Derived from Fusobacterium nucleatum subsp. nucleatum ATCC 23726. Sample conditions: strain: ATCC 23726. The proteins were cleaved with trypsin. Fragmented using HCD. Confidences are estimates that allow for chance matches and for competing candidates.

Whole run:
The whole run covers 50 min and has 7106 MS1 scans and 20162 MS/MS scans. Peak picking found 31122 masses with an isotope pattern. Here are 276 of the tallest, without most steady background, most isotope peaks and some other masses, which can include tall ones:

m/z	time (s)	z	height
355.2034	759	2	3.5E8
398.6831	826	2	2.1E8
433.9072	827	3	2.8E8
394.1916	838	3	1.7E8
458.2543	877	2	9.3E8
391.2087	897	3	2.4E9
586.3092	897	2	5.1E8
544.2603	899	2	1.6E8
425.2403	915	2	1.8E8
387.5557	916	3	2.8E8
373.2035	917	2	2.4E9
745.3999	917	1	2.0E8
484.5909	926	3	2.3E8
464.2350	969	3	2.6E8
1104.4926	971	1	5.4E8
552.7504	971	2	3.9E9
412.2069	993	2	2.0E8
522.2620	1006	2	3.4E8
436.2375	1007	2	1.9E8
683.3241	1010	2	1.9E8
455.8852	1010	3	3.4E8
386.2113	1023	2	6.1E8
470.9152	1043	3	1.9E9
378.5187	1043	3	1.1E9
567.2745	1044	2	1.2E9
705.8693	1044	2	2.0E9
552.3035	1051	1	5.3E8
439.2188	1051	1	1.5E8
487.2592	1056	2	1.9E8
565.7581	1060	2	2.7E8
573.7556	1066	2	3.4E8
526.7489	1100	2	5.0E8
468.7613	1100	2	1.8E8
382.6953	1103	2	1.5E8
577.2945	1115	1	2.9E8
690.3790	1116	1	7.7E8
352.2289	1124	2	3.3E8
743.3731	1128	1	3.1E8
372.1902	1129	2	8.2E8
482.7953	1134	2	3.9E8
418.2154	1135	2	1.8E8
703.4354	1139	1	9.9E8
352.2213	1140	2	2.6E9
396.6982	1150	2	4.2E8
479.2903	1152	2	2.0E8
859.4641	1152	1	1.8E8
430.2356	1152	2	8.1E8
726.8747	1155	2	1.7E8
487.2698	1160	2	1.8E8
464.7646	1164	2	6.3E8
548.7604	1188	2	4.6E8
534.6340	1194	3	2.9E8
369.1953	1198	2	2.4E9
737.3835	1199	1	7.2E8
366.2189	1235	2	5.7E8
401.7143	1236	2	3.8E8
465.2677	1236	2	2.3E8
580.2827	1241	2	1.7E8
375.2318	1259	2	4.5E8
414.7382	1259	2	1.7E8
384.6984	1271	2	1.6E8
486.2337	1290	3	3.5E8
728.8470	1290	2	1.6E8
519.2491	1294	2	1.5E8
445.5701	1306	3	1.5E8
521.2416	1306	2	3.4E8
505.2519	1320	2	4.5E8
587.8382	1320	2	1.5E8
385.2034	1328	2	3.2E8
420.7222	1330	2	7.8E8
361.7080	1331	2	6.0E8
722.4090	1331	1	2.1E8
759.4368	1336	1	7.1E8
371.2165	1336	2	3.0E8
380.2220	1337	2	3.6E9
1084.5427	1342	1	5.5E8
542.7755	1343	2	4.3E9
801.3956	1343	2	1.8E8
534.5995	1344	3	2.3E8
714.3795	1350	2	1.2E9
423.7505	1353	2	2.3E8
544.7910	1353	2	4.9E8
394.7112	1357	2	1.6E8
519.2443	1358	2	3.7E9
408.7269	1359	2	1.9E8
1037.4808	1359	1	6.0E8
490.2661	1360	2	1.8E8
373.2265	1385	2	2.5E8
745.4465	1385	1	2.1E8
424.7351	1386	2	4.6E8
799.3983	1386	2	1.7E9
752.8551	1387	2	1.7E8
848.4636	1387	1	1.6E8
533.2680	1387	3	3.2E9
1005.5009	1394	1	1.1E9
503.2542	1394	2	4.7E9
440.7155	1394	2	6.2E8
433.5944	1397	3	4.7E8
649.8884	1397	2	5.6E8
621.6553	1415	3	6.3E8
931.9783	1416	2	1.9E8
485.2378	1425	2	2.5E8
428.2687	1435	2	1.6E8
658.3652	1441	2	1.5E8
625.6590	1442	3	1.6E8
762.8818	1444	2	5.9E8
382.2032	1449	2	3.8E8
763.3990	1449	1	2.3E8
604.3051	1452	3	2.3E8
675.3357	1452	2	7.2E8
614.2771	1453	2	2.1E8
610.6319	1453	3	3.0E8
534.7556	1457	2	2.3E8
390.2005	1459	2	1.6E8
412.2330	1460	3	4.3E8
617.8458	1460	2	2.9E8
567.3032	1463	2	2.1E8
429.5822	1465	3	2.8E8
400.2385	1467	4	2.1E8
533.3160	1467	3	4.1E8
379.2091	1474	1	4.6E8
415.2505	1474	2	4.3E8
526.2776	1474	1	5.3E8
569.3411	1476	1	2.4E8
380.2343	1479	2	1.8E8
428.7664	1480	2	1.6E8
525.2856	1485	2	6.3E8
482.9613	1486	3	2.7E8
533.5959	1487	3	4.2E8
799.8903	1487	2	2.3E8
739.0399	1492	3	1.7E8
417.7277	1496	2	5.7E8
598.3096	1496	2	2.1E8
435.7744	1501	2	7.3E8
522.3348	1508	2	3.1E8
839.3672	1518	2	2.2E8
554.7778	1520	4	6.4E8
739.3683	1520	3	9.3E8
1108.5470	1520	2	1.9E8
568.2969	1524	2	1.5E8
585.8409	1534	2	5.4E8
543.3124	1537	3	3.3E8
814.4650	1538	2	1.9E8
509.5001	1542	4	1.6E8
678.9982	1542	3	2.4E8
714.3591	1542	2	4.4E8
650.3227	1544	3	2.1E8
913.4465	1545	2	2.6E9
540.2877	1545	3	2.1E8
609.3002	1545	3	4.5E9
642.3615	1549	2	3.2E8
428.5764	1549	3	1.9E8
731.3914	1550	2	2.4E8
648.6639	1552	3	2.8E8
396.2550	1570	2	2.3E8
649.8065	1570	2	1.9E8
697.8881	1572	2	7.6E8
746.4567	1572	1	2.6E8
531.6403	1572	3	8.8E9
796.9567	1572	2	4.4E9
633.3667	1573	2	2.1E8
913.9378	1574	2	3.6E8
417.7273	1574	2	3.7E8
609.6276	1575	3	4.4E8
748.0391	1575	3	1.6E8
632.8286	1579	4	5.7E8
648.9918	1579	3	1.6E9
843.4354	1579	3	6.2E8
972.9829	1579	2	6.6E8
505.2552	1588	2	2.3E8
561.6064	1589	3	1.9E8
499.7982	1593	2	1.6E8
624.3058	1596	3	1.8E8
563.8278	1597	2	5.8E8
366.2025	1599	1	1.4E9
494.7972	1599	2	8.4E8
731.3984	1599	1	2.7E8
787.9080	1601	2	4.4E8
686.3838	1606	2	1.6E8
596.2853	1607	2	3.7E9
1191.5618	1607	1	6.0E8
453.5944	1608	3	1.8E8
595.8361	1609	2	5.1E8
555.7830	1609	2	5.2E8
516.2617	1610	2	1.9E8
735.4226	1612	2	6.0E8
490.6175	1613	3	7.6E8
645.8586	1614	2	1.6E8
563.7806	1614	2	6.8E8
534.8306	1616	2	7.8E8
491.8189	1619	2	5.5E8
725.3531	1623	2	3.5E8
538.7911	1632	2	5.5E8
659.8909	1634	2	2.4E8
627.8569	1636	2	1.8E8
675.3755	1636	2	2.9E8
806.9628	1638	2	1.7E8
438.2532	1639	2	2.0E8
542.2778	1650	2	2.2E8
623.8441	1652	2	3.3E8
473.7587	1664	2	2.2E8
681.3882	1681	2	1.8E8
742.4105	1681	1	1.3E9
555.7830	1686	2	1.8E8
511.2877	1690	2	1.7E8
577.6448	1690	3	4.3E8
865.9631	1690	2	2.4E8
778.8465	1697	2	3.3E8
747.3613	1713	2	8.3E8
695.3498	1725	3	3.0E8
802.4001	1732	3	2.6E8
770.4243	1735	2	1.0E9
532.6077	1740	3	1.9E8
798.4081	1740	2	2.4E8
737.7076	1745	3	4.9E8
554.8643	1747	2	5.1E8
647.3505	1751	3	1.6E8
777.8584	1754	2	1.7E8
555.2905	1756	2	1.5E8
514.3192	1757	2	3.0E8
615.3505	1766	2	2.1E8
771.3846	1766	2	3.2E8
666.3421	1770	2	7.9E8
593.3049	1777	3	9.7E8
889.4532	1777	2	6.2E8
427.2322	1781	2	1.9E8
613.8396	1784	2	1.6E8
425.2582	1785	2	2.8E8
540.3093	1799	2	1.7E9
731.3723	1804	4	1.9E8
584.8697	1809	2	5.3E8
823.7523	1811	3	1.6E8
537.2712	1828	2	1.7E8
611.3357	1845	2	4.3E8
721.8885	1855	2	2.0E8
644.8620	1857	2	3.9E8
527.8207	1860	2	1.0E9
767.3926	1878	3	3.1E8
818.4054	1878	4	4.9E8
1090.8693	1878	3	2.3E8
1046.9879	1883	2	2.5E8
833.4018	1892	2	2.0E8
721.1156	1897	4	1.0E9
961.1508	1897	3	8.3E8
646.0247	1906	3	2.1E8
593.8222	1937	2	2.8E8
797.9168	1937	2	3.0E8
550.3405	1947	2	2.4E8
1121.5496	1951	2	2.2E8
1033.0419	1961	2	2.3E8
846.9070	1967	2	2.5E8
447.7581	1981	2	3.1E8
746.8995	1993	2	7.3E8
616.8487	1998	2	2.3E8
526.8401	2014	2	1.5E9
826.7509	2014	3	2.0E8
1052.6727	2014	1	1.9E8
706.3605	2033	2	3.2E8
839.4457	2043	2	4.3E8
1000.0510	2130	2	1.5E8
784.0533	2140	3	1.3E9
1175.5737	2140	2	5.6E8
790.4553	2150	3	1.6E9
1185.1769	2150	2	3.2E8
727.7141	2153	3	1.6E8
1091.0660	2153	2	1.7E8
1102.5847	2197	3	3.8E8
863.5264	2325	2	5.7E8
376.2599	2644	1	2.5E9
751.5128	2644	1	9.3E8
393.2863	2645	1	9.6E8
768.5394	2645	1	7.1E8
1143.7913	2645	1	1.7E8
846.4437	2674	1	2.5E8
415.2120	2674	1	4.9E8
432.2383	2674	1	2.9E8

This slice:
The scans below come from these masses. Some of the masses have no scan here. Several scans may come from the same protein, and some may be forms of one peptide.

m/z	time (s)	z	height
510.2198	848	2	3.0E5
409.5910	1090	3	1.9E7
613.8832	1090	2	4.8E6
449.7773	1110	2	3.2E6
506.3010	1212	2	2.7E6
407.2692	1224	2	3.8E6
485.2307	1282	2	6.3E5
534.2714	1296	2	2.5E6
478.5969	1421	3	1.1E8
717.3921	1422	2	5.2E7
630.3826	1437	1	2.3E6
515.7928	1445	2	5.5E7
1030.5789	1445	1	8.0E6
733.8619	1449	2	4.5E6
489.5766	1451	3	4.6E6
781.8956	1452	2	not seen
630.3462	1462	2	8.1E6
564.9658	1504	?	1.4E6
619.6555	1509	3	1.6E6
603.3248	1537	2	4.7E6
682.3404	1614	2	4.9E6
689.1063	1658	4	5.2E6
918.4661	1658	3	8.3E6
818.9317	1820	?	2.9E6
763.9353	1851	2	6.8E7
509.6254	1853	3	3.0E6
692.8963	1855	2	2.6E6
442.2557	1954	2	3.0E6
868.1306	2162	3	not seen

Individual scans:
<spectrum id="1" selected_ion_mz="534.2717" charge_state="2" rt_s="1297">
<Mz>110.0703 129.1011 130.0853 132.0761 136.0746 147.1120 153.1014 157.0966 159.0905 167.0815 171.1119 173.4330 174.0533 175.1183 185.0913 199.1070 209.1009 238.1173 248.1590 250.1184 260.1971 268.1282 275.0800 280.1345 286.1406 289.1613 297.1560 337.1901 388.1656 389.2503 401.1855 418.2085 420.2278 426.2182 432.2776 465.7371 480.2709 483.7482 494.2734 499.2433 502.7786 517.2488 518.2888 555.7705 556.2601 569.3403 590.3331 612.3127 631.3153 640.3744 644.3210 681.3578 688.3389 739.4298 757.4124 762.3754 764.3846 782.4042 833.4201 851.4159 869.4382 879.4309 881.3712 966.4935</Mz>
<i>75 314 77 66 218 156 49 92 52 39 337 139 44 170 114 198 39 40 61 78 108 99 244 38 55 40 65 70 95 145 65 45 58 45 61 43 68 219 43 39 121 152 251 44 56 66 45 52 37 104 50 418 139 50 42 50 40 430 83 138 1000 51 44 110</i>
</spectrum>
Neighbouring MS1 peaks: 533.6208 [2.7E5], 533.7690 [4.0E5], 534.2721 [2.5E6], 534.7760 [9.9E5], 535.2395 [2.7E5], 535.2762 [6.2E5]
Fragment annotation: 175.1183 (y1); 389.2503 (y3); 518.2888 (y4); 681.3578 (y5); 782.4042 (y6); 869.4382 (y7); 966.4935 (y8); 483.7482 (y8^2); 199.1070 (b2); 286.1406 (b3); 764.3846 (y6-18); 851.4159 (y7-18); 426.2182 (y7-18^2); 268.1282 (b3-18); 171.1119 (a2); 157.0966 (int. PS-28); 167.0815 (int. PS-18); 185.0913 (int. PS); 136.0746 (Y immonium)
Rank 1: TPSTYETIR, probability 99%

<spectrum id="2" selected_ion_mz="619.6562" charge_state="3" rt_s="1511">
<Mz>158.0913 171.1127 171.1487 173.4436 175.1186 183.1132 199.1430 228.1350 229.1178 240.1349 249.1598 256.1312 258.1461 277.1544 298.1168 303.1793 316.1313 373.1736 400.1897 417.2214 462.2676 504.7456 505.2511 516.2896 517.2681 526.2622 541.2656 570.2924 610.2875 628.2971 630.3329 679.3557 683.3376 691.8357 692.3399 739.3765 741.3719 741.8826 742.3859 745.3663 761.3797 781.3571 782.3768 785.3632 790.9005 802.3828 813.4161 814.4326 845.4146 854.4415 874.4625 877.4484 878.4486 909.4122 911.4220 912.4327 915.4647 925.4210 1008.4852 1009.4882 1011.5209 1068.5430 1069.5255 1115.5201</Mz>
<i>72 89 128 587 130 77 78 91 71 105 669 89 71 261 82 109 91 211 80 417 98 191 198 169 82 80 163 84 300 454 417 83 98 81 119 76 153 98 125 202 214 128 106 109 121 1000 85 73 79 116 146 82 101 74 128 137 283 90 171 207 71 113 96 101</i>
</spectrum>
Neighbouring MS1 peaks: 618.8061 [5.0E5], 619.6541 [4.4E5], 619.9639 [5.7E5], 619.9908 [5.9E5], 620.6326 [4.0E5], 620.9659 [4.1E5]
Fragment annotation: 761.3797 (y7); 874.4625 (y8); 1011.5209 (y9); 1068.5430 (y10); 570.2924 (y11^2); 691.8357 (y13^2); 741.3719 (y14^2); 790.9005 (y15^2); 277.1544 (b2); 526.2622 (y10-17^2); 249.1598 (a2); 692.3399 (y13^2 isotope)
Rank 1: YIVVENAGHISNLDNAK, probability 99%

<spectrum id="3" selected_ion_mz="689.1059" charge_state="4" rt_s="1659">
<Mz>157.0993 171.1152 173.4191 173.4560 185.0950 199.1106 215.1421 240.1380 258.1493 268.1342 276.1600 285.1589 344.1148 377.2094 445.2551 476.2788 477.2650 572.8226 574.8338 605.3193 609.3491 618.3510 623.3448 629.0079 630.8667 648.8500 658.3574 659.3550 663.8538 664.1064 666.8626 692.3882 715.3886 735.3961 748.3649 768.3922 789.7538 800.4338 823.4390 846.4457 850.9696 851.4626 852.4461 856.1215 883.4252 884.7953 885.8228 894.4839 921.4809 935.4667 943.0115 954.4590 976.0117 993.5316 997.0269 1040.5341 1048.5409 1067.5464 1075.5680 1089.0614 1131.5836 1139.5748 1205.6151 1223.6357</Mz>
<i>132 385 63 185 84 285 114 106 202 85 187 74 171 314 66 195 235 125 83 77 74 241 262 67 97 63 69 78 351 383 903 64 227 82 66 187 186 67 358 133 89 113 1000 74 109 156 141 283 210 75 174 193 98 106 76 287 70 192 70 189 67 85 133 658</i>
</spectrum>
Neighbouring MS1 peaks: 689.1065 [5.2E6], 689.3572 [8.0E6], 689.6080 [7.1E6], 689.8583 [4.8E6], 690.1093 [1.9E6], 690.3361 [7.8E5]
Fragment annotation: 276.1600 (y2); 377.2094 (y3); 476.2788 (y4); 605.3193 (y5); 768.3922 (y6); 883.4252 (y7); 954.4590 (y8); 1067.5464 (y9); 1223.6357 (y11); 692.3882 (y18^3); 735.3961 (y19^3); 789.7538 (y20^3); 823.4390 (y21^3); 852.4461 (y22^3); 884.7953 (y23^3); 663.8538 (y23^4); 199.1106 (b2); 993.5316 (b18^2); 1139.5748 (b20^2); 1205.6151 (y11-18); 268.1342 (b3-18); 171.1152 (a2); 258.1493 (a3); 157.0993 (int. GV); 185.0950 (int. PS); 215.1421 (int. TI); 664.1064 (y23^4 isotope)
Rank 1: TPSTYETIRPLRN(deam)GVIADYEVTEK, probability 70%; or TPSTYETIRPLR(cit)NGVIADYEVTEK, probability 15%

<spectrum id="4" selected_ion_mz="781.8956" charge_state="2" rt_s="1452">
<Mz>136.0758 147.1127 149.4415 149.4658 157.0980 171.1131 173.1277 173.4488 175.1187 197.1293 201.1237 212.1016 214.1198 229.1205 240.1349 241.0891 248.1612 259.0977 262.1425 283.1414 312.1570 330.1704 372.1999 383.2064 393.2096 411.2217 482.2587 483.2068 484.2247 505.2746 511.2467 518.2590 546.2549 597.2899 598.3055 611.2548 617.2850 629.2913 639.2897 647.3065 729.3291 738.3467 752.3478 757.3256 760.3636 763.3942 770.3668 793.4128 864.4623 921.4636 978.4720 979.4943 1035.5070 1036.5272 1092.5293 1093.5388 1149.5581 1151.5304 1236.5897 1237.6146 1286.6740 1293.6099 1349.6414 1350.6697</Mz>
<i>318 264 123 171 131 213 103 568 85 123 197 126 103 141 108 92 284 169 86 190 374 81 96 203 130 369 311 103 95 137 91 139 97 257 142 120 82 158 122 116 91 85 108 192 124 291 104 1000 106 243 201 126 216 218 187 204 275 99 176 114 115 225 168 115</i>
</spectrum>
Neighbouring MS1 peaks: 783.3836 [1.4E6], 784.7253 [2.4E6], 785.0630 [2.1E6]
Fragment annotation: 147.1127 (y1); 248.1612 (y2); 411.2217 (y3); 482.2587 (y4); 597.2899 (y5); 793.4128 (y7); 864.4623 (y8); 921.4636 (y9); 978.4720 (y10); 1035.5070 (y11); 518.2590 (y11^2); 1092.5293 (y12); 1149.5581 (y13); 1236.5897 (y14); 1293.6099 (y15); 647.3065 (y15^2); 171.1131 (b2); 770.3668 (b11); 393.2096 (y3-18); 157.0980 (int. GV); 197.1293 (int. PV); 214.1198 (int. GVG); 283.1414 (int. GGAP); 312.1570 (int. PVD); 546.2549 (int. PVDAY); 136.0758 (Y immonium); 1093.5388 (y12 isotope)
Rank 1: LGVGSGGGGGAPVDAYTK, probability 99%

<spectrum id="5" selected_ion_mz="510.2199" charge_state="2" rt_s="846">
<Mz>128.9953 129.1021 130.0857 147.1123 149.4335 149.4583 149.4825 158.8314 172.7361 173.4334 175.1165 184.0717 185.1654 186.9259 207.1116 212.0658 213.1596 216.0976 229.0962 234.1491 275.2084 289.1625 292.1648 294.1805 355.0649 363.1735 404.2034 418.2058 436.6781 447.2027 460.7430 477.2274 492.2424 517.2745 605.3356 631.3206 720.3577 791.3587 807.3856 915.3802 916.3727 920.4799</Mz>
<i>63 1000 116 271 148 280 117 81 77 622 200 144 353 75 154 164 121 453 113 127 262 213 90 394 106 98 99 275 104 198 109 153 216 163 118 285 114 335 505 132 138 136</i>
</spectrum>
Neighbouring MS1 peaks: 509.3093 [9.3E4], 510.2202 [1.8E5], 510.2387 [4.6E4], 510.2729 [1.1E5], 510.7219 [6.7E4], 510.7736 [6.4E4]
Fragment annotation: 175.1165 (y1); 289.1625 (y2); 418.2058 (y3); 517.2745 (y4); 631.3206 (y5); 791.3587 (y6); 229.0962 (b2); 212.0658 (b2-17)
Rank 1: NNC(cam)NVENR, probability 99%

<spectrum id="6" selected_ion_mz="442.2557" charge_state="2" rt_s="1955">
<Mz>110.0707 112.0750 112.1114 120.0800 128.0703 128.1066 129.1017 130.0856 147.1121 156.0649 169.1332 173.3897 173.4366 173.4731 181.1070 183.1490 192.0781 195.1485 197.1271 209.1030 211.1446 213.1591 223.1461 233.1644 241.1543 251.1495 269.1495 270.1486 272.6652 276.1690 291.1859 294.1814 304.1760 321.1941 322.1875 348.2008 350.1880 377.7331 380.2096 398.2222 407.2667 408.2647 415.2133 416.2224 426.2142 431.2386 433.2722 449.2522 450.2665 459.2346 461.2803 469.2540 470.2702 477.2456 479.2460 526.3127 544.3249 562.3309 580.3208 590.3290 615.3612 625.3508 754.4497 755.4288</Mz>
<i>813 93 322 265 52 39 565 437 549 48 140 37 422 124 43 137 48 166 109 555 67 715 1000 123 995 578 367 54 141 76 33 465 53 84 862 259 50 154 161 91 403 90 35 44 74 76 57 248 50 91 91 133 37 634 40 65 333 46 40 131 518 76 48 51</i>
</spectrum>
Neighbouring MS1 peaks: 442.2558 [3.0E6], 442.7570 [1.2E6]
Fragment annotation: none
Rank 1: not identified

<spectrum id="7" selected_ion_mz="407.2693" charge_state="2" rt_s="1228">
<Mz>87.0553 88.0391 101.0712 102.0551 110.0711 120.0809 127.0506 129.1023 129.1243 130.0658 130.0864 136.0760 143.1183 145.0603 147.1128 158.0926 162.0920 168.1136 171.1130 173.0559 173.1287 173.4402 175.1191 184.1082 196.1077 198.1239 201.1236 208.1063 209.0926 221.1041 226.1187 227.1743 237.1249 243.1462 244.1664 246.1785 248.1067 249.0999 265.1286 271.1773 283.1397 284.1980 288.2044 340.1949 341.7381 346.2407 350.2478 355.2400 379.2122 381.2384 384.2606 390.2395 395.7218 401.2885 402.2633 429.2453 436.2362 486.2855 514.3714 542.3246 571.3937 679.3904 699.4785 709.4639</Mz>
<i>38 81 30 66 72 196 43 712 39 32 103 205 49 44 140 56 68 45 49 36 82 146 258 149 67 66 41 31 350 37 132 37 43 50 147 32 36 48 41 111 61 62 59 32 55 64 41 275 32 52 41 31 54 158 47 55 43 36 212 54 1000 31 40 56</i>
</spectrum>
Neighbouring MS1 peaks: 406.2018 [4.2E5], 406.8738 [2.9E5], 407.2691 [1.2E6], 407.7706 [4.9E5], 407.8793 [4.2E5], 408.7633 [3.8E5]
Fragment annotation: 175.1191 (y1); 288.2044 (y2); 401.2885 (y3); 514.3714 (y4); 571.3937 (y5); 350.2478 (y6^2); 243.1462 (b2); 158.0926 (y1-17); 271.1773 (y2-17); 384.2606 (y3-17); 341.7381 (y6-17^2); 226.1187 (b2-17); 283.1397 (b3-17); 198.1239 (b4-18^2); 87.0553 (a1); 284.1980 (int. GII)
Rank 1: NKGIILR, probability 99%

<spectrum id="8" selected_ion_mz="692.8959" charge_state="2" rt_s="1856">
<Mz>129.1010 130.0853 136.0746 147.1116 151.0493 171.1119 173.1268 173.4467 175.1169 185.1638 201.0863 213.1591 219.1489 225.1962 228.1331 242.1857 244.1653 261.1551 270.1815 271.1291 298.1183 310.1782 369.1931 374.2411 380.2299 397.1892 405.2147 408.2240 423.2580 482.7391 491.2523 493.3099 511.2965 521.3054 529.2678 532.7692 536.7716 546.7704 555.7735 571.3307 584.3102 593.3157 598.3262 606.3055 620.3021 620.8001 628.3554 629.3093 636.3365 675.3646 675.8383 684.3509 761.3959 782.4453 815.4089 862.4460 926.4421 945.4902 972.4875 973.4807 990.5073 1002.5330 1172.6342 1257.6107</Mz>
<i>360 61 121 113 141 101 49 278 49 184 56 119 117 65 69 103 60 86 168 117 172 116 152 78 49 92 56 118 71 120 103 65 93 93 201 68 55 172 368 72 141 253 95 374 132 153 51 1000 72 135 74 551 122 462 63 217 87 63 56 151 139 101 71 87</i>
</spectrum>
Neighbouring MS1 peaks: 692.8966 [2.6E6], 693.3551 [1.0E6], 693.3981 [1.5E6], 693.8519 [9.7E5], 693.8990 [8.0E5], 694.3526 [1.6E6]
Fragment annotation: 147.1116 (y1); 628.3554 (y6); 782.4453 (y8); 945.4902 (y9); 1002.5330 (y10); 1172.6342 (y12); 213.1591 (b2); 270.1815 (b3); 129.1010 (y1-18); 130.0853 (y1-17); 185.1638 (a2); 242.1857 (a3); 136.0746 (Y immonium)
Rank 1: VLGLGYPGGPVIDK, probability 99%

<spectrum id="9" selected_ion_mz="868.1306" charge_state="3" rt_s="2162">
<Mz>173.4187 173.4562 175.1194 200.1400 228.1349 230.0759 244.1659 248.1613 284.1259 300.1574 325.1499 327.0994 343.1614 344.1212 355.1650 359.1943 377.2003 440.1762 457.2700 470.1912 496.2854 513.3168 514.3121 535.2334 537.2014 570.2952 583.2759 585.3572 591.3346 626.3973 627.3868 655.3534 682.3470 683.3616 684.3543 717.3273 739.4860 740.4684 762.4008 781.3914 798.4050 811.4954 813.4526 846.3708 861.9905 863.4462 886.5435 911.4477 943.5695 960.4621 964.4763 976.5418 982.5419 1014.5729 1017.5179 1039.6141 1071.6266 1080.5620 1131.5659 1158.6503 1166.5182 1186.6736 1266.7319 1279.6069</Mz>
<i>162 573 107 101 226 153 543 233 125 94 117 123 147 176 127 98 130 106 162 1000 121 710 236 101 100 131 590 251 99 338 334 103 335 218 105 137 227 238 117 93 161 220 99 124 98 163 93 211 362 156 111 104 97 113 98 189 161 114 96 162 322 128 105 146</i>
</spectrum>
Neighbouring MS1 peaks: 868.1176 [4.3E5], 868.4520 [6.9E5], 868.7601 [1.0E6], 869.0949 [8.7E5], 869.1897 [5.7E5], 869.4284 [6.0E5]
Fragment annotation: none
Rank 1: unidentified

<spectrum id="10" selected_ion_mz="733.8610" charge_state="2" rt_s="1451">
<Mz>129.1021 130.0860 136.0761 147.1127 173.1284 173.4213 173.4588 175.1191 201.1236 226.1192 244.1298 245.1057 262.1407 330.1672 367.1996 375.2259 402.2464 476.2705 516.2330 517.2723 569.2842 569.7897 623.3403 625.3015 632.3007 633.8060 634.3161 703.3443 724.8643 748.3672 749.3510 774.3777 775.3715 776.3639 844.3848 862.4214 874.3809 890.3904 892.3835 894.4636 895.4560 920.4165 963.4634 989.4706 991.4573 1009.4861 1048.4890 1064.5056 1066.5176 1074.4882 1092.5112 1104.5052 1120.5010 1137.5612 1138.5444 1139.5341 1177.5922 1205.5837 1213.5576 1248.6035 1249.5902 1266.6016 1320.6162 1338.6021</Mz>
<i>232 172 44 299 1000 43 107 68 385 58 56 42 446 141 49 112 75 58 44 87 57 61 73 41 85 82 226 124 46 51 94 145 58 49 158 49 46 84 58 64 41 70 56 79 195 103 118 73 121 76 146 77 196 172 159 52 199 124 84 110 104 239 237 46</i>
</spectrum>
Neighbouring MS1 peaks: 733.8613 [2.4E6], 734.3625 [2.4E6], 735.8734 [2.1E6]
Fragment annotation: 147.1127 (y1); 262.1407 (y2); 375.2259 (y3); 476.2705 (y4); 623.3403 (y5); 894.4636 (y7); 1009.4861 (y8); 1066.5176 (y9); 1137.5612 (y10); 569.2842 (y10^2); 1266.6016 (y11); 633.8060 (y11^2); 201.1236 (b2); 330.1672 (b3); 844.3848 (b8); 991.4573 (b9); 1092.5112 (b10); 1205.5837 (b11); 1320.6162 (b12); 129.1021 (y1-18); 130.0860 (y1-17); 244.1298 (y2-18); 1248.6035 (y11-18); 1249.5902 (y11-17); 1074.4882 (b10-18); 173.1284 (a2); 1064.5056 (a10); 1177.5922 (a11); 724.8643 (parent-18^2); 569.7897 (y10^2 isotope)
Rank 1: SIEAGDRDFTLDK, probability 99%

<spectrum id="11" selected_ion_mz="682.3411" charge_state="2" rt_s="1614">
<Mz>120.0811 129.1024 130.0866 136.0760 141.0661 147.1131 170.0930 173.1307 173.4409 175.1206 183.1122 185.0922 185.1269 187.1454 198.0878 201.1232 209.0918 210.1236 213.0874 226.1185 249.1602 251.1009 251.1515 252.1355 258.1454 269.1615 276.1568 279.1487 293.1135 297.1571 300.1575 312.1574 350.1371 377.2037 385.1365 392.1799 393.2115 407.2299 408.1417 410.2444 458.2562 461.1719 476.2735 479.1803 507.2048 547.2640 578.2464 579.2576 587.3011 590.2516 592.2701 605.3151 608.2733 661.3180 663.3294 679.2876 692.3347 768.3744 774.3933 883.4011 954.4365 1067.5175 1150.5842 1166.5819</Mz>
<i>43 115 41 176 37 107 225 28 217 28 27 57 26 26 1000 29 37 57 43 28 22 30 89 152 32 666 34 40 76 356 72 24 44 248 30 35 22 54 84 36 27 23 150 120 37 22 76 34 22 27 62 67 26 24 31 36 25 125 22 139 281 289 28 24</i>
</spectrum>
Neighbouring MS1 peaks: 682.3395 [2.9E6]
Fragment annotation: 147.1131 (y1); 276.1568 (y2); 377.2037 (y3); 476.2735 (y4); 605.3151 (y5); 768.3744 (y6); 883.4011 (y7); 954.4365 (y8); 1067.5175 (y9); 1166.5819 (y10); 141.0661 (b1); 198.0878 (b2); 297.1571 (b3); 410.2444 (b4); 129.1024 (y1-18); 130.0866 (y1-17); 258.1454 (y2-18); 458.2562 (y4-18); 587.3011 (y5-18); 279.1487 (b3-18); 393.2115 (b4-17); 170.0930 (a2); 269.1615 (a3); 173.1307 (int. VT-28); 183.1122 (int. VT-18); 185.1269 (int. IA); 201.1232 (int. VT); 293.1135 (int. YE); 300.1575 (int. IAD); 350.1371 (int. ADY); 392.1799 (int. YEV); 408.1417 (int. DYE); 479.1803 (int. ADYE); 136.0760 (Y immonium)
Rank 1: (+26)-NGVIADYEVTEK, probability 85%

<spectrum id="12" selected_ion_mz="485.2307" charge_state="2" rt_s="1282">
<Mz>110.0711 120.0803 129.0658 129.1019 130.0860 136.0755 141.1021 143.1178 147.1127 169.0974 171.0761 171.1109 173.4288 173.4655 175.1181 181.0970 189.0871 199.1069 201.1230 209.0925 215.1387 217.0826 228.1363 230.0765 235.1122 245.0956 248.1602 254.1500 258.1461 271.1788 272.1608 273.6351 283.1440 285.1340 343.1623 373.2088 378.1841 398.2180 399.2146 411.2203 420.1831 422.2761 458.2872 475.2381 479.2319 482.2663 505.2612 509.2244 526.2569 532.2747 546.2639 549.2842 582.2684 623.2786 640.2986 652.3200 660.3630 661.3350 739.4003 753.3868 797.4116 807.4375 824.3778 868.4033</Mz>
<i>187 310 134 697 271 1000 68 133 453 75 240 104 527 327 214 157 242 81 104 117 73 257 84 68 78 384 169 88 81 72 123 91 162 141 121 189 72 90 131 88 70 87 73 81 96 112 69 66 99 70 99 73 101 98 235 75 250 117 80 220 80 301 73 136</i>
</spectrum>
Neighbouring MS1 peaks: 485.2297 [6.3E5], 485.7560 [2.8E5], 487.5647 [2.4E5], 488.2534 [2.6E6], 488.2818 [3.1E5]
Fragment annotation: 147.1127 (y1); 248.1602 (y2); 411.2203 (y3); 526.2569 (y4); 640.2986 (y5); 753.3868 (y6); 868.4033 (y7); 217.0826 (b2); 129.1019 (y1-18); 130.0860 (y1-17); 509.2244 (y4-17); 623.2786 (y5-17); 189.0871 (a2); 343.1623 (int. DLN); 136.0755 (Y immonium)
Rank 1: TDLNDYTK, probability 98%

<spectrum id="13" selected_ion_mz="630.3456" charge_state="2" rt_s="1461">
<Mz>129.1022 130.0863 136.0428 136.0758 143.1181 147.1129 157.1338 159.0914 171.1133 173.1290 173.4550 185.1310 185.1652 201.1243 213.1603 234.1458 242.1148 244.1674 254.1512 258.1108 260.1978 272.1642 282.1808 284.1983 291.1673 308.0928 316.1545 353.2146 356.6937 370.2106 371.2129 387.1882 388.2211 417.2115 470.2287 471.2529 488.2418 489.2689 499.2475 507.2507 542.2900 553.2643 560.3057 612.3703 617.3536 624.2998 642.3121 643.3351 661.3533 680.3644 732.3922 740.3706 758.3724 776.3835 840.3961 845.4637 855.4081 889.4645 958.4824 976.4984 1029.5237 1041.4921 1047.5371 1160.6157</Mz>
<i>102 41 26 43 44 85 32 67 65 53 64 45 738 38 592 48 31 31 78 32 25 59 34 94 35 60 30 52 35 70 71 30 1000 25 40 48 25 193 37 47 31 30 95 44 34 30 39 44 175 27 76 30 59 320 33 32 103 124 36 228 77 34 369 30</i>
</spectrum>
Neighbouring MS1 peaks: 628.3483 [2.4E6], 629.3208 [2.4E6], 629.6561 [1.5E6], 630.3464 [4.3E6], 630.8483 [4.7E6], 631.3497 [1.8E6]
Fragment annotation: 147.1129 (y1); 234.1458 (y2); 291.1673 (y3); 388.2211 (y4); 489.2689 (y5); 560.3057 (y6); 661.3533 (y7); 776.3835 (y8); 889.4645 (y9); 976.4984 (y10); 1047.5371 (y11); 1160.6157 (y12); 213.1603 (b2); 284.1983 (b3); 129.1022 (y1-18); 130.0863 (y1-17); 370.2106 (y4-18); 471.2529 (y5-18); 542.2900 (y6-18); 758.3724 (y8-18); 958.4824 (y10-18); 1029.5237 (y11-18); 185.1652 (a2); 157.1338 (int. LA-28); 173.1290 (int. SL-28); 185.1310 (int. LA); 201.1243 (int. SL); 242.1148 (int. PGS); 387.1882 (int. ASLD)
Rank 1: VLASLDTATPGSK, probability 99%

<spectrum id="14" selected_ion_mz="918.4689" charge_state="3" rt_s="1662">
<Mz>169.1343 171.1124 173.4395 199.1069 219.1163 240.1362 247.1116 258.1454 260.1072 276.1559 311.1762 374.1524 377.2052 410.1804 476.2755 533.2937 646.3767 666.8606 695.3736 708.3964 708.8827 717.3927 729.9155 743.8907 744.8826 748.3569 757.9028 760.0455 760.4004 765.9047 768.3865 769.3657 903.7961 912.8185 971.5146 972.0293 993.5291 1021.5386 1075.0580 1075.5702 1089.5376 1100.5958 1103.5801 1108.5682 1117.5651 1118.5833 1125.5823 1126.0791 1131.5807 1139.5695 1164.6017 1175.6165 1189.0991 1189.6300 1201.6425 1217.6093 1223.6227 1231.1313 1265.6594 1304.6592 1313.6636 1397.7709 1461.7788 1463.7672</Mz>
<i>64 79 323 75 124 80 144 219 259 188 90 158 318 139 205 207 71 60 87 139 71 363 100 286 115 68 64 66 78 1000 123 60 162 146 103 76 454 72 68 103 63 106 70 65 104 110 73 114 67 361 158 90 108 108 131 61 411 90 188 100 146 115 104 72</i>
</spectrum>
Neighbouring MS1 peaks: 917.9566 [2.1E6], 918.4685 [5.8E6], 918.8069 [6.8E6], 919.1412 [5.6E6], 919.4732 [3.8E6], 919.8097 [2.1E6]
Compared with scan 11, the neutral mass is about 1389.72 Da heavier. Shared peaks include that scan's y2, y3, y4 and y6.
Fragment annotation: 276.1559 (y2); 377.2052 (y3); 476.2755 (y4); 768.3865 (y6); 1223.6227 (y11); 199.1069 (b2); 708.3964 (b12^2); 765.9047 (b13^2); 993.5291 (b18^2); 1075.0580 (b19^2); 1139.5695 (b20^2); 1189.0991 (b21^2); 1175.6165 (y20-17^2); 1397.7709 (b12-18); 1231.1313 (b22-17^2); 171.1124 (a2); 258.1454 (a3); 912.8185 (parent-17^3)
Rank 1: TPSTYETIRPLRN(deam)GVIADYEVTEK, probability 75%

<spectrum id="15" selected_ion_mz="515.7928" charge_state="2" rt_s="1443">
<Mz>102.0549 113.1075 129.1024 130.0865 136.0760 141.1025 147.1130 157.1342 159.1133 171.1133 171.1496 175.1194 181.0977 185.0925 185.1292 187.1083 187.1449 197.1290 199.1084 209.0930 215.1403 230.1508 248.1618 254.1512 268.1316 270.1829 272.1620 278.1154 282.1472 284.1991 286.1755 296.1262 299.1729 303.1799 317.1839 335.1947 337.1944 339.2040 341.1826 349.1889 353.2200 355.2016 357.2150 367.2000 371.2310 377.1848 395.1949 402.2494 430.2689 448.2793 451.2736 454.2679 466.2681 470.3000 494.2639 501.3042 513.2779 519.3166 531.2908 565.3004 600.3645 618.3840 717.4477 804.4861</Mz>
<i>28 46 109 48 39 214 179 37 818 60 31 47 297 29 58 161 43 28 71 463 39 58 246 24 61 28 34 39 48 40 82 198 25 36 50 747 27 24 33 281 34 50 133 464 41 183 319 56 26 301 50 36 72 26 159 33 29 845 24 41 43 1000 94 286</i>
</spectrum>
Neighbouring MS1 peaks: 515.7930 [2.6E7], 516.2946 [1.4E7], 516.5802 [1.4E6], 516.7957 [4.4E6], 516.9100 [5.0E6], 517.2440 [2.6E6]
Fragment annotation: 147.1130 (y1); 248.1618 (y2); 335.1947 (y3); 448.2793 (y4); 519.3166 (y5); 618.3840 (y6); 717.4477 (y7); 804.4861 (y8); 451.2736 (y9^2); 129.1024 (y1-18); 130.0865 (y1-17); 230.1508 (y2-18); 317.1839 (y3-18); 430.2689 (y4-18); 501.3042 (y5-18); 209.0930 (b2-18); 296.1262 (b3-18); 395.1949 (b4-18); 494.2639 (b5-18); 565.3004 (b6-18); 102.0549 (a1); 199.1084 (a2); 157.1342 (int. AI-28); 159.1133 (int. SV-28); 171.1133 (int. VA); 185.0925 (int. PS); 185.1292 (int. AI); 187.1083 (int. SV); 254.1512 (int. AIS-18); 270.1829 (int. VVA); 272.1620 (int. AIS); 284.1991 (int. VAI); 286.1755 (int. SVV); 357.2150 (int. SVVA); 371.2310 (int. VAIS); 454.2679 (int. PSVVA)
Rank 1: EPSVVAISTK, probability 99%

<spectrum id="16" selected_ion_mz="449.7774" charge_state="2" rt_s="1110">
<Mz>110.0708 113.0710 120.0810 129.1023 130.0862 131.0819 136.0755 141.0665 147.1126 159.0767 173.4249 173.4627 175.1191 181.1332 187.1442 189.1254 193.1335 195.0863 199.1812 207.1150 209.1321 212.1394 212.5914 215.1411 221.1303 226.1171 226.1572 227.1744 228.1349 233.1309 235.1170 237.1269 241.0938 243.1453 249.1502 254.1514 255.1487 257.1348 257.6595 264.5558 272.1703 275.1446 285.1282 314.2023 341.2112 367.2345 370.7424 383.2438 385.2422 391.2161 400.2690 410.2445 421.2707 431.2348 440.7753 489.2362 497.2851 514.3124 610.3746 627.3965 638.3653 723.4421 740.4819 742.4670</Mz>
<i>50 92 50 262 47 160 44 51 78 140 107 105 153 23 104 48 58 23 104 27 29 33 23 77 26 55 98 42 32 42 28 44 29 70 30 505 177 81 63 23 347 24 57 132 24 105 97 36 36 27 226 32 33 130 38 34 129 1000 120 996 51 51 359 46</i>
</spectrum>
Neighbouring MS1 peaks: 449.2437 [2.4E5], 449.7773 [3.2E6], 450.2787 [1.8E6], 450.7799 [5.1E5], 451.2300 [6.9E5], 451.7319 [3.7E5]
Fragment annotation: 175.1191 (y1); 272.1703 (y2); 400.2690 (y3); 514.3124 (y4); 257.6595 (y4^2); 627.3965 (y5); 314.2023 (y5^2); 740.4819 (y6); 370.7424 (y6^2); 421.2707 (y7^2); 159.0767 (b2); 385.2422 (b4); 255.1487 (y2-17); 383.2438 (y3-17); 497.2851 (y4-17); 610.3746 (y5-17); 141.0665 (b2-18); 254.1514 (b3-18); 367.2345 (b4-18); 131.0819 (a2); 440.7753 (parent-18^2); 187.1442 (int. TL-28); 199.1812 (int. LL-28); 215.1411 (int. TL); 226.1572 (int. KP); 227.1744 (int. LL); 228.1349 (int. LN); 243.1453 (int. NK)
Rank 1: GTLLNKPR, probability 99%

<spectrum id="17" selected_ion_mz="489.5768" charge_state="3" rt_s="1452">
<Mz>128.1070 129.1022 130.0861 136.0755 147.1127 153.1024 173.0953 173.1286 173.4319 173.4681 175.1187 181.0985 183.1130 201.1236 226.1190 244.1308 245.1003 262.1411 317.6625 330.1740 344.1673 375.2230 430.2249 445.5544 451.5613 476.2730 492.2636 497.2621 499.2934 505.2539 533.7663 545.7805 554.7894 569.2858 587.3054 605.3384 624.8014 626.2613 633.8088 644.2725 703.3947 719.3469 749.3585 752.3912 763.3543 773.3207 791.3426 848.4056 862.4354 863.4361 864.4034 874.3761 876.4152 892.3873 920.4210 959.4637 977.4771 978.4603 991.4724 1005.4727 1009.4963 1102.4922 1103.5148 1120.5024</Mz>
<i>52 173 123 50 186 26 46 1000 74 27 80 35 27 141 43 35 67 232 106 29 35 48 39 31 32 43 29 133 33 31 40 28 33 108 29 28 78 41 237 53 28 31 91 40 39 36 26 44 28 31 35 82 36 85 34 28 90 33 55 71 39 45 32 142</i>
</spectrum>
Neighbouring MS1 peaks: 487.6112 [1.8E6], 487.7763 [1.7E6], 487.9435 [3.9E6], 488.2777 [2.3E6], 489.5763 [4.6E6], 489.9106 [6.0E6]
The same neutral mass as scan 10, in a different charge state and at about the same time. The peaks in common include that scan's b2, y1, y2, y3, y4, y8, y10^2 and y11^2.
Fragment annotation: 147.1127 (y1); 262.1411 (y2); 375.2230 (y3); 476.2730 (y4); 1009.4963 (y8); 505.2539 (y8^2); 533.7663 (y9^2); 569.2858 (y10^2); 633.8088 (y11^2); 201.1236 (b2); 129.1022 (y1-18); 130.0861 (y1-17); 244.1308 (y2-18); 605.3384 (y5-18); 991.4724 (y8-18); 624.8014 (y11-18^2); 183.1130 (b2-18); 173.1286 (a2)
Rank 1: SIEAGDRDFTLDK, probability 99%

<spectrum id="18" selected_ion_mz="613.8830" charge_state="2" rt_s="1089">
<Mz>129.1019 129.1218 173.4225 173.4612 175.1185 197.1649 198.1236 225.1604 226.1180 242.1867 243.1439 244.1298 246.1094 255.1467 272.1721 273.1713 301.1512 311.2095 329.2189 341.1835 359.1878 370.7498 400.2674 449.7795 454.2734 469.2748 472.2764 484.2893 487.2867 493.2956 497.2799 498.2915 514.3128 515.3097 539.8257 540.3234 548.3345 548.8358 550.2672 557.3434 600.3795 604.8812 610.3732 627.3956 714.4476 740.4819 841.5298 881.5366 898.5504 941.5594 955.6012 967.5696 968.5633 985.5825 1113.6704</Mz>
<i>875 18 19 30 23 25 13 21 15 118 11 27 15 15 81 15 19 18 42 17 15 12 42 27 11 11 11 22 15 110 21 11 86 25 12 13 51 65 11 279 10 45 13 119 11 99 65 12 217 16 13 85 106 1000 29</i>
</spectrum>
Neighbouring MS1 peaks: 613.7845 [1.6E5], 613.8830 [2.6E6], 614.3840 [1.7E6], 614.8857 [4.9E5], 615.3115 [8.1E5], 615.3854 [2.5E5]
Relative to scan 16, this peptide measures about 328.21 Da heavier. Recurring here: that scan's y1, y2, y3, y4, y5, y6 and y6^2. Shifted by that mass: scan 16's b2 to 487.2867 (b5 here).
Fragment annotation: 175.1185 (y1); 272.1721 (y2); 400.2674 (y3); 514.3128 (y4); 627.3956 (y5); 740.4819 (y6); 370.7498 (y6^2); 841.5298 (y7); 898.5504 (y8); 449.7795 (y8^2); 985.5825 (y9); 493.2956 (y9^2); 1113.6704 (y10); 557.3434 (y10^2); 242.1867 (b2); 329.2189 (b3); 487.2867 (b5); 600.3795 (b6); 955.6012 (b9); 255.1467 (y2-17); 497.2799 (y4-17); 610.3732 (y5-17); 967.5696 (y9-18); 968.5633 (y9-17); 484.2893 (y9-18^2); 548.3345 (y10-18^2); 548.8358 (y10-17^2); 225.1604 (b2-17); 311.2095 (b3-18); 469.2748 (b5-18); 604.8812 (parent-18^2); 243.1439 (int. NK); 246.1094 (int. SGT)
Rank 1: IKSGTLLNKPR, probability 99%

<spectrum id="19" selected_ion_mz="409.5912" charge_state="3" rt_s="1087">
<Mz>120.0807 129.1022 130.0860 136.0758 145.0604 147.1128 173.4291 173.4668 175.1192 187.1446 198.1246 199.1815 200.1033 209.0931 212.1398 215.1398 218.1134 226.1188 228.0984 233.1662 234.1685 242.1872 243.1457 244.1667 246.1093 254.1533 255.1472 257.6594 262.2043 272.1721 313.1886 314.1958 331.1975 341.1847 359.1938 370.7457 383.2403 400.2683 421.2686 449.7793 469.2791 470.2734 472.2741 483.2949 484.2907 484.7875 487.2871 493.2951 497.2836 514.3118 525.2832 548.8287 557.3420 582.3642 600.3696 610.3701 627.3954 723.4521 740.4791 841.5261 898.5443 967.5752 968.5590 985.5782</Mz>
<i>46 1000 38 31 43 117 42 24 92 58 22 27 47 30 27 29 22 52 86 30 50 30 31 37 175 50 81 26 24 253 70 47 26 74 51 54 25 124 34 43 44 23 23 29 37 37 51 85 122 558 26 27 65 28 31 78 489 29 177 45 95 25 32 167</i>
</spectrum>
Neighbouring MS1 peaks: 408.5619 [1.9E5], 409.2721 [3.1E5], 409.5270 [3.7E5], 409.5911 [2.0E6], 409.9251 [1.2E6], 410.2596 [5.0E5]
Same neutral mass as scan 18, in a different charge state and at about the same time. The peaks in common include scan 18's y6, y6^2, y7, y8, y8^2, y9, y9^2 and y10^2.
Fragment annotation: 175.1192 (y1); 272.1721 (y2); 400.2683 (y3); 514.3118 (y4); 257.6594 (y4^2); 627.3954 (y5); 740.4791 (y6); 370.7457 (y6^2); 841.5261 (y7); 421.2686 (y7^2); 898.5443 (y8); 449.7793 (y8^2); 985.5782 (y9); 493.2951 (y9^2); 557.3420 (y10^2); 242.1872 (b2); 487.2871 (b5); 600.3696 (b6); 255.1472 (y2-17); 383.2403 (y3-17); 497.2836 (y4-17); 610.3701 (y5-17); 723.4521 (y6-17); 967.5752 (y9-18); 968.5590 (y9-17); 484.2907 (y9-18^2); 548.8287 (y10-17^2); 469.2791 (b5-18); 582.3642 (b6-18); 145.0604 (int. SG); 187.1446 (int. TL-28); 215.1398 (int. TL); 228.0984 (int. SGT-18); 243.1457 (int. NK); 246.1093 (int. SGT); 359.1938 (int. SGTL); 484.7875 (y9-18^2 isotope)
Rank 1: IKSGTLLNKPR, probability 99%

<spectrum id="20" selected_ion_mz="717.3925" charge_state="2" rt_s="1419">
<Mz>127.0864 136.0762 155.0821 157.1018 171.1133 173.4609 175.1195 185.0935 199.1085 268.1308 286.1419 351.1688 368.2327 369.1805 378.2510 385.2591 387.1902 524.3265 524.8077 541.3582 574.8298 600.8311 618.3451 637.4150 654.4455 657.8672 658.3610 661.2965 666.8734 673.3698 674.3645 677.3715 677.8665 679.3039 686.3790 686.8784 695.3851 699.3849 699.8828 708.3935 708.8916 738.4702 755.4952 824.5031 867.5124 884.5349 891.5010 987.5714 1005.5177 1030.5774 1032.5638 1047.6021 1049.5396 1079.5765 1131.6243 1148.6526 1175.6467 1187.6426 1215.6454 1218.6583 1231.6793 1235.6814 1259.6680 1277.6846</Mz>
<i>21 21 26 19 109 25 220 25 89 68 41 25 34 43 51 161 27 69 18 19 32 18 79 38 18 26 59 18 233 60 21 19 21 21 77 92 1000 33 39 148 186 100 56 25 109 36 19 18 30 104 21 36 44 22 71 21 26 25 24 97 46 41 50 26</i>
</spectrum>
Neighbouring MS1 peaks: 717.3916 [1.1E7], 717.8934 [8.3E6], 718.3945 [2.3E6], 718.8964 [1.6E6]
Against scan 1, the neutral mass is about 366.24 Da heavier. The peaks in common include scan 1's b2, b3 and y1. Moved by the same mass: that scan's y3 to 755.4952 (y6 here), y4 to 884.5349 (y7 here), y5 to 1047.6021 (y8 here), y6 to 1148.6526 (y9 here), y7 to 1235.6814 (y10 here).
Fragment annotation: 175.1195 (y1); 385.2591 (y3); 541.3582 (y4); 654.4455 (y5); 755.4952 (y6); 378.2510 (y6^2); 884.5349 (y7); 1047.6021 (y8); 1148.6526 (y9); 574.8298 (y9^2); 1235.6814 (y10); 618.3451 (y10^2); 666.8734 (y11^2); 199.1085 (b2); 286.1419 (b3); 387.1902 (b4); 679.3039 (b6); 1049.5396 (b9); 1259.6680 (b11); 368.2327 (y3-17); 637.4150 (y5-17); 738.4702 (y6-17); 867.5124 (y7-17); 1030.5774 (y8-17); 1131.6243 (y9-17); 1218.6583 (y10-17); 657.8672 (y11-18^2); 658.3610 (y11-17^2); 268.1308 (b3-18); 369.1805 (b4-18); 171.1133 (a2); 1231.6793 (a11); 708.3935 (parent-18^2); 185.0935 (int. PS); 136.0762 (Y immonium); 708.8916 (parent-18^2 isotope)
Rank 1: TPSTYETIRPLR, probability 99%

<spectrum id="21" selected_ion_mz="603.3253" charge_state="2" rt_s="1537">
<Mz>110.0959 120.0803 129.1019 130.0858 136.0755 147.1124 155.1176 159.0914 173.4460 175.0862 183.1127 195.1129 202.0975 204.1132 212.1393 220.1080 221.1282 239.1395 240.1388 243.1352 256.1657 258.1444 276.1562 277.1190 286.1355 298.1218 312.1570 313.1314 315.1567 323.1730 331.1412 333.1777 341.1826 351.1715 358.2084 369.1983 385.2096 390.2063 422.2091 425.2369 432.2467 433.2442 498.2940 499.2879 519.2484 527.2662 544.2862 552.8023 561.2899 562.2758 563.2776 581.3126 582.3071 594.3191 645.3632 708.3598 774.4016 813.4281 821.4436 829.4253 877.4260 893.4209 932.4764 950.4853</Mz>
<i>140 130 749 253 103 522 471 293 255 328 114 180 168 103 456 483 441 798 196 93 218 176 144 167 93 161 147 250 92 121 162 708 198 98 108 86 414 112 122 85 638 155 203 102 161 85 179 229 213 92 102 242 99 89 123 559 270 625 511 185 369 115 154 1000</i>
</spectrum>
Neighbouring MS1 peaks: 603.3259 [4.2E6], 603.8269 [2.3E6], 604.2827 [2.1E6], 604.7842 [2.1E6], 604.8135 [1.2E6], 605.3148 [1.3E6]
Fragment annotation: 147.1124 (y1); 276.1562 (y2); 333.1777 (y3); 432.2467 (y4); 561.2899 (y5); 708.3598 (y6); 821.4436 (y7); 950.4853 (y8); 256.1657 (b2); 385.2096 (b3); 498.2940 (b4); 645.3632 (b5); 774.4016 (b6); 129.1019 (y1-18); 130.0858 (y1-17); 258.1444 (y2-18); 932.4764 (y8-18); 239.1395 (b2-17); 594.3191 (parent-18^2); 243.1352 (int. EI); 277.1190 (int. FE); 390.2063 (int. EIF); 519.2484 (int. EIFE); 120.0803 (F immonium)
Rank 1: (+26)-TKEIFEVGEK, probability 85%

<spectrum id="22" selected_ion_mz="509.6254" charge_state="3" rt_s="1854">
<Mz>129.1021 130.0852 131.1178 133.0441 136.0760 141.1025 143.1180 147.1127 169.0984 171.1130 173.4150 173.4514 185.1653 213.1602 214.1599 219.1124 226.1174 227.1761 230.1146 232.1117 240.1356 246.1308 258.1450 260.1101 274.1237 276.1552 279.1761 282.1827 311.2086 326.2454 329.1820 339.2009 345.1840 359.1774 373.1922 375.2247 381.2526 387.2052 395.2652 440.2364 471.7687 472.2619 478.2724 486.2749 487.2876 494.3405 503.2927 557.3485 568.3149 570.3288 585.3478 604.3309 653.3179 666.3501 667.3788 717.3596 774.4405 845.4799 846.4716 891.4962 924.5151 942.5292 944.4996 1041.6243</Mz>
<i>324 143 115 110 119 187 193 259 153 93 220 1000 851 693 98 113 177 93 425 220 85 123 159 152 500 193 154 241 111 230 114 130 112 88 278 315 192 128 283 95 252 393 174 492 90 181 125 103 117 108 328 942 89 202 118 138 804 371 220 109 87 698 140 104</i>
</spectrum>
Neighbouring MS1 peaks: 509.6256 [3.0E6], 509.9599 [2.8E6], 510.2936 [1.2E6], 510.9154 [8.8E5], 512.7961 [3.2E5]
Fragment annotation: 147.1127 (y1); 276.1552 (y2); 375.2247 (y3); 604.3309 (y5); 774.4405 (y7); 845.4799 (y8); 942.5292 (y9); 471.7687 (y9^2); 213.1602 (b2); 326.2454 (b3); 486.2749 (b4); 585.3478 (b5); 129.1021 (y1-18); 130.0852 (y1-17); 258.1450 (y2-18); 924.5151 (y9-18); 185.1653 (a2); 557.3485 (a5); 141.1025 (int. PA-28); 143.1180 (int. GI-28); 169.0984 (int. PA); 171.1130 (int. GI); 226.1174 (int. PAG); 227.1761 (int. II); 230.1146 (int. TQ); 274.1237 (int. IC(cam)); 329.1820 (int. TQV); 339.2009 (int. PAGI); 373.1922 (int. IC(cam)V); 387.2052 (int. IIC(cam)); 568.3149 (int. PAGITQ); 133.0441 (C(cam) immonium)
Rank 1: VIIC(cam)VPAGITQVEK, probability 99%

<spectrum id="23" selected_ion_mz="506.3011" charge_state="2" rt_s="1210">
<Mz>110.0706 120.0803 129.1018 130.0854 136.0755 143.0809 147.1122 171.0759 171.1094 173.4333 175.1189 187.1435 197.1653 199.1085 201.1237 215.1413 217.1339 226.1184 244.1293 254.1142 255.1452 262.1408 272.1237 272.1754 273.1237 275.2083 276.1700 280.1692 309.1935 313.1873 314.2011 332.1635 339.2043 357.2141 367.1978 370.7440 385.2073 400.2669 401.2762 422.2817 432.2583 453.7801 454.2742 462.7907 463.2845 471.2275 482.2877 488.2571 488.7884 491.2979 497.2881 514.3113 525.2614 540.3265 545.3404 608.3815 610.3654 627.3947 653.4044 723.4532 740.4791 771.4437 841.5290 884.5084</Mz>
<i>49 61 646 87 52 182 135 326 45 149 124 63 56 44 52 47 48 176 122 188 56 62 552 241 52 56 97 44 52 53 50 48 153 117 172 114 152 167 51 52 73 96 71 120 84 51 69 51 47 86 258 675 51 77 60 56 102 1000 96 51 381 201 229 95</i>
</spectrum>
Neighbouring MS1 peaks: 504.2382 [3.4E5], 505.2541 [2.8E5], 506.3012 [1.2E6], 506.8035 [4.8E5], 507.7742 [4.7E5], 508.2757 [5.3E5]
Compared with scan 16, the neutral mass is about 113.05 Da heavier. Recurring here: scan 16's y1, y2, y3, y4, y5, y5^2, y6 and y6^2. Shifted by that mass: scan 16's b2 to 272.1237 (b3 here).
Fragment annotation: 175.1189 (y1); 272.1754 (y2); 400.2669 (y3); 514.3113 (y4); 627.3947 (y5); 314.2011 (y5^2); 740.4791 (y6); 370.7440 (y6^2); 841.5290 (y7); 171.0759 (b2); 272.1237 (b3); 385.2073 (b4); 255.1452 (y2-17); 610.3654 (y5-17); 723.4532 (y6-17); 254.1142 (b3-18); 367.1978 (b4-18); 143.0809 (a2); 244.1293 (a3); 357.2141 (a4); 187.1435 (int. TL-28); 215.1413 (int. TL)
Rank 1: (+26)-SGTLLNKPR, probability 90%

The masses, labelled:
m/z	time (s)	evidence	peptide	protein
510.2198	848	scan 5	NNC(cam)NVENR	Hydrolase, alpha/beta domain protein (D5RCN8)
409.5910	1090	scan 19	IKSGTLLNKPR	ppx
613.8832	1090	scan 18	IKSGTLLNKPR	ppx
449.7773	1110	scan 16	GTLLNKPR	ppx
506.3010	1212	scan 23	(+26)-SGTLLNKPR	ppx
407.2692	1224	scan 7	NKGIILR	ppx
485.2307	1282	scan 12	TDLNDYTK	Hep/Hag repeat protein (D5RAW6)
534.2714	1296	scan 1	TPSTYETIR	ppx
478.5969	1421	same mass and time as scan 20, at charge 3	TPSTYETIRPLR	ppx
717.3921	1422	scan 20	TPSTYETIRPLR	ppx
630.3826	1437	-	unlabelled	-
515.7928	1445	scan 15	EPSVVAISTK	ppx
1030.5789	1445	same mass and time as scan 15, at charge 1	EPSVVAISTK	ppx
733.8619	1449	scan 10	SIEAGDRDFTLDK	Lipoprotein (Q8RHU4)
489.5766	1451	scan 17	SIEAGDRDFTLDK	Lipoprotein (Q8RHU4)
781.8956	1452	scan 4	LGVGSGGGGGAPVDAYTK	Hep/Hag repeat protein (D5RAW6)
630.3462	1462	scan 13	VLASLDTATPGSK	Lipoprotein (Q8RHU4)
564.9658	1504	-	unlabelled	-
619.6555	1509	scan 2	YIVVENAGHISNLDNAK	Hydrolase, alpha/beta domain protein (D5RCN8)
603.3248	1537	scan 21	(+26)-TKEIFEVGEK	ppx
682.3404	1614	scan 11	(+26)-NGVIADYEVTEK	ppx
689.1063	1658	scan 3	TPSTYETIRPLRN(deam)GVIADYEVTEK (site uncertain)	ppx
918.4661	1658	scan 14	TPSTYETIRPLRN(deam)GVIADYEVTEK (uncertain)	ppx, if the peptide is right
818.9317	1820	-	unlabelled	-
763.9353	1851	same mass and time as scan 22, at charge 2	VIIC(cam)VPAGITQVEK	ppx
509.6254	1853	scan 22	VIIC(cam)VPAGITQVEK	ppx
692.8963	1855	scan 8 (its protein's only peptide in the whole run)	VLGLGYPGGPVIDK	tsaD (rests on one peptide)
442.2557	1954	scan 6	unlabelled	-
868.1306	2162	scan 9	unlabelled	-

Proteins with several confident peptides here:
- Scans 1, 3, 7, 11, 15, 16, 18, 19, 20, 21, 22 and 23: 11 peptides of Cell shape-determining protein MreB (ppx, D5RDX3). These scans cover residues 37-63, 71-94 and 103-127 of its 354 residues. Scan 14 may belong here too.
- Scans 2 and 5: 2 peptides of Hydrolase, alpha/beta domain protein (HMPREF0397_0973, D5RCN8). These scans cover residues 153-160 and 232-248 of its 260 residues.
- Scans 4 and 12: 2 peptides of Hep/Hag repeat protein (HMPREF0397_0351, D5RAW6). These scans cover residues 286-303 and 314-321 of its 492 residues.
- Scans 10, 13 and 17: 2 peptides of Lipoprotein (FN1899, Q8RHU4). These scans cover residues 343-368 of its 416 residues.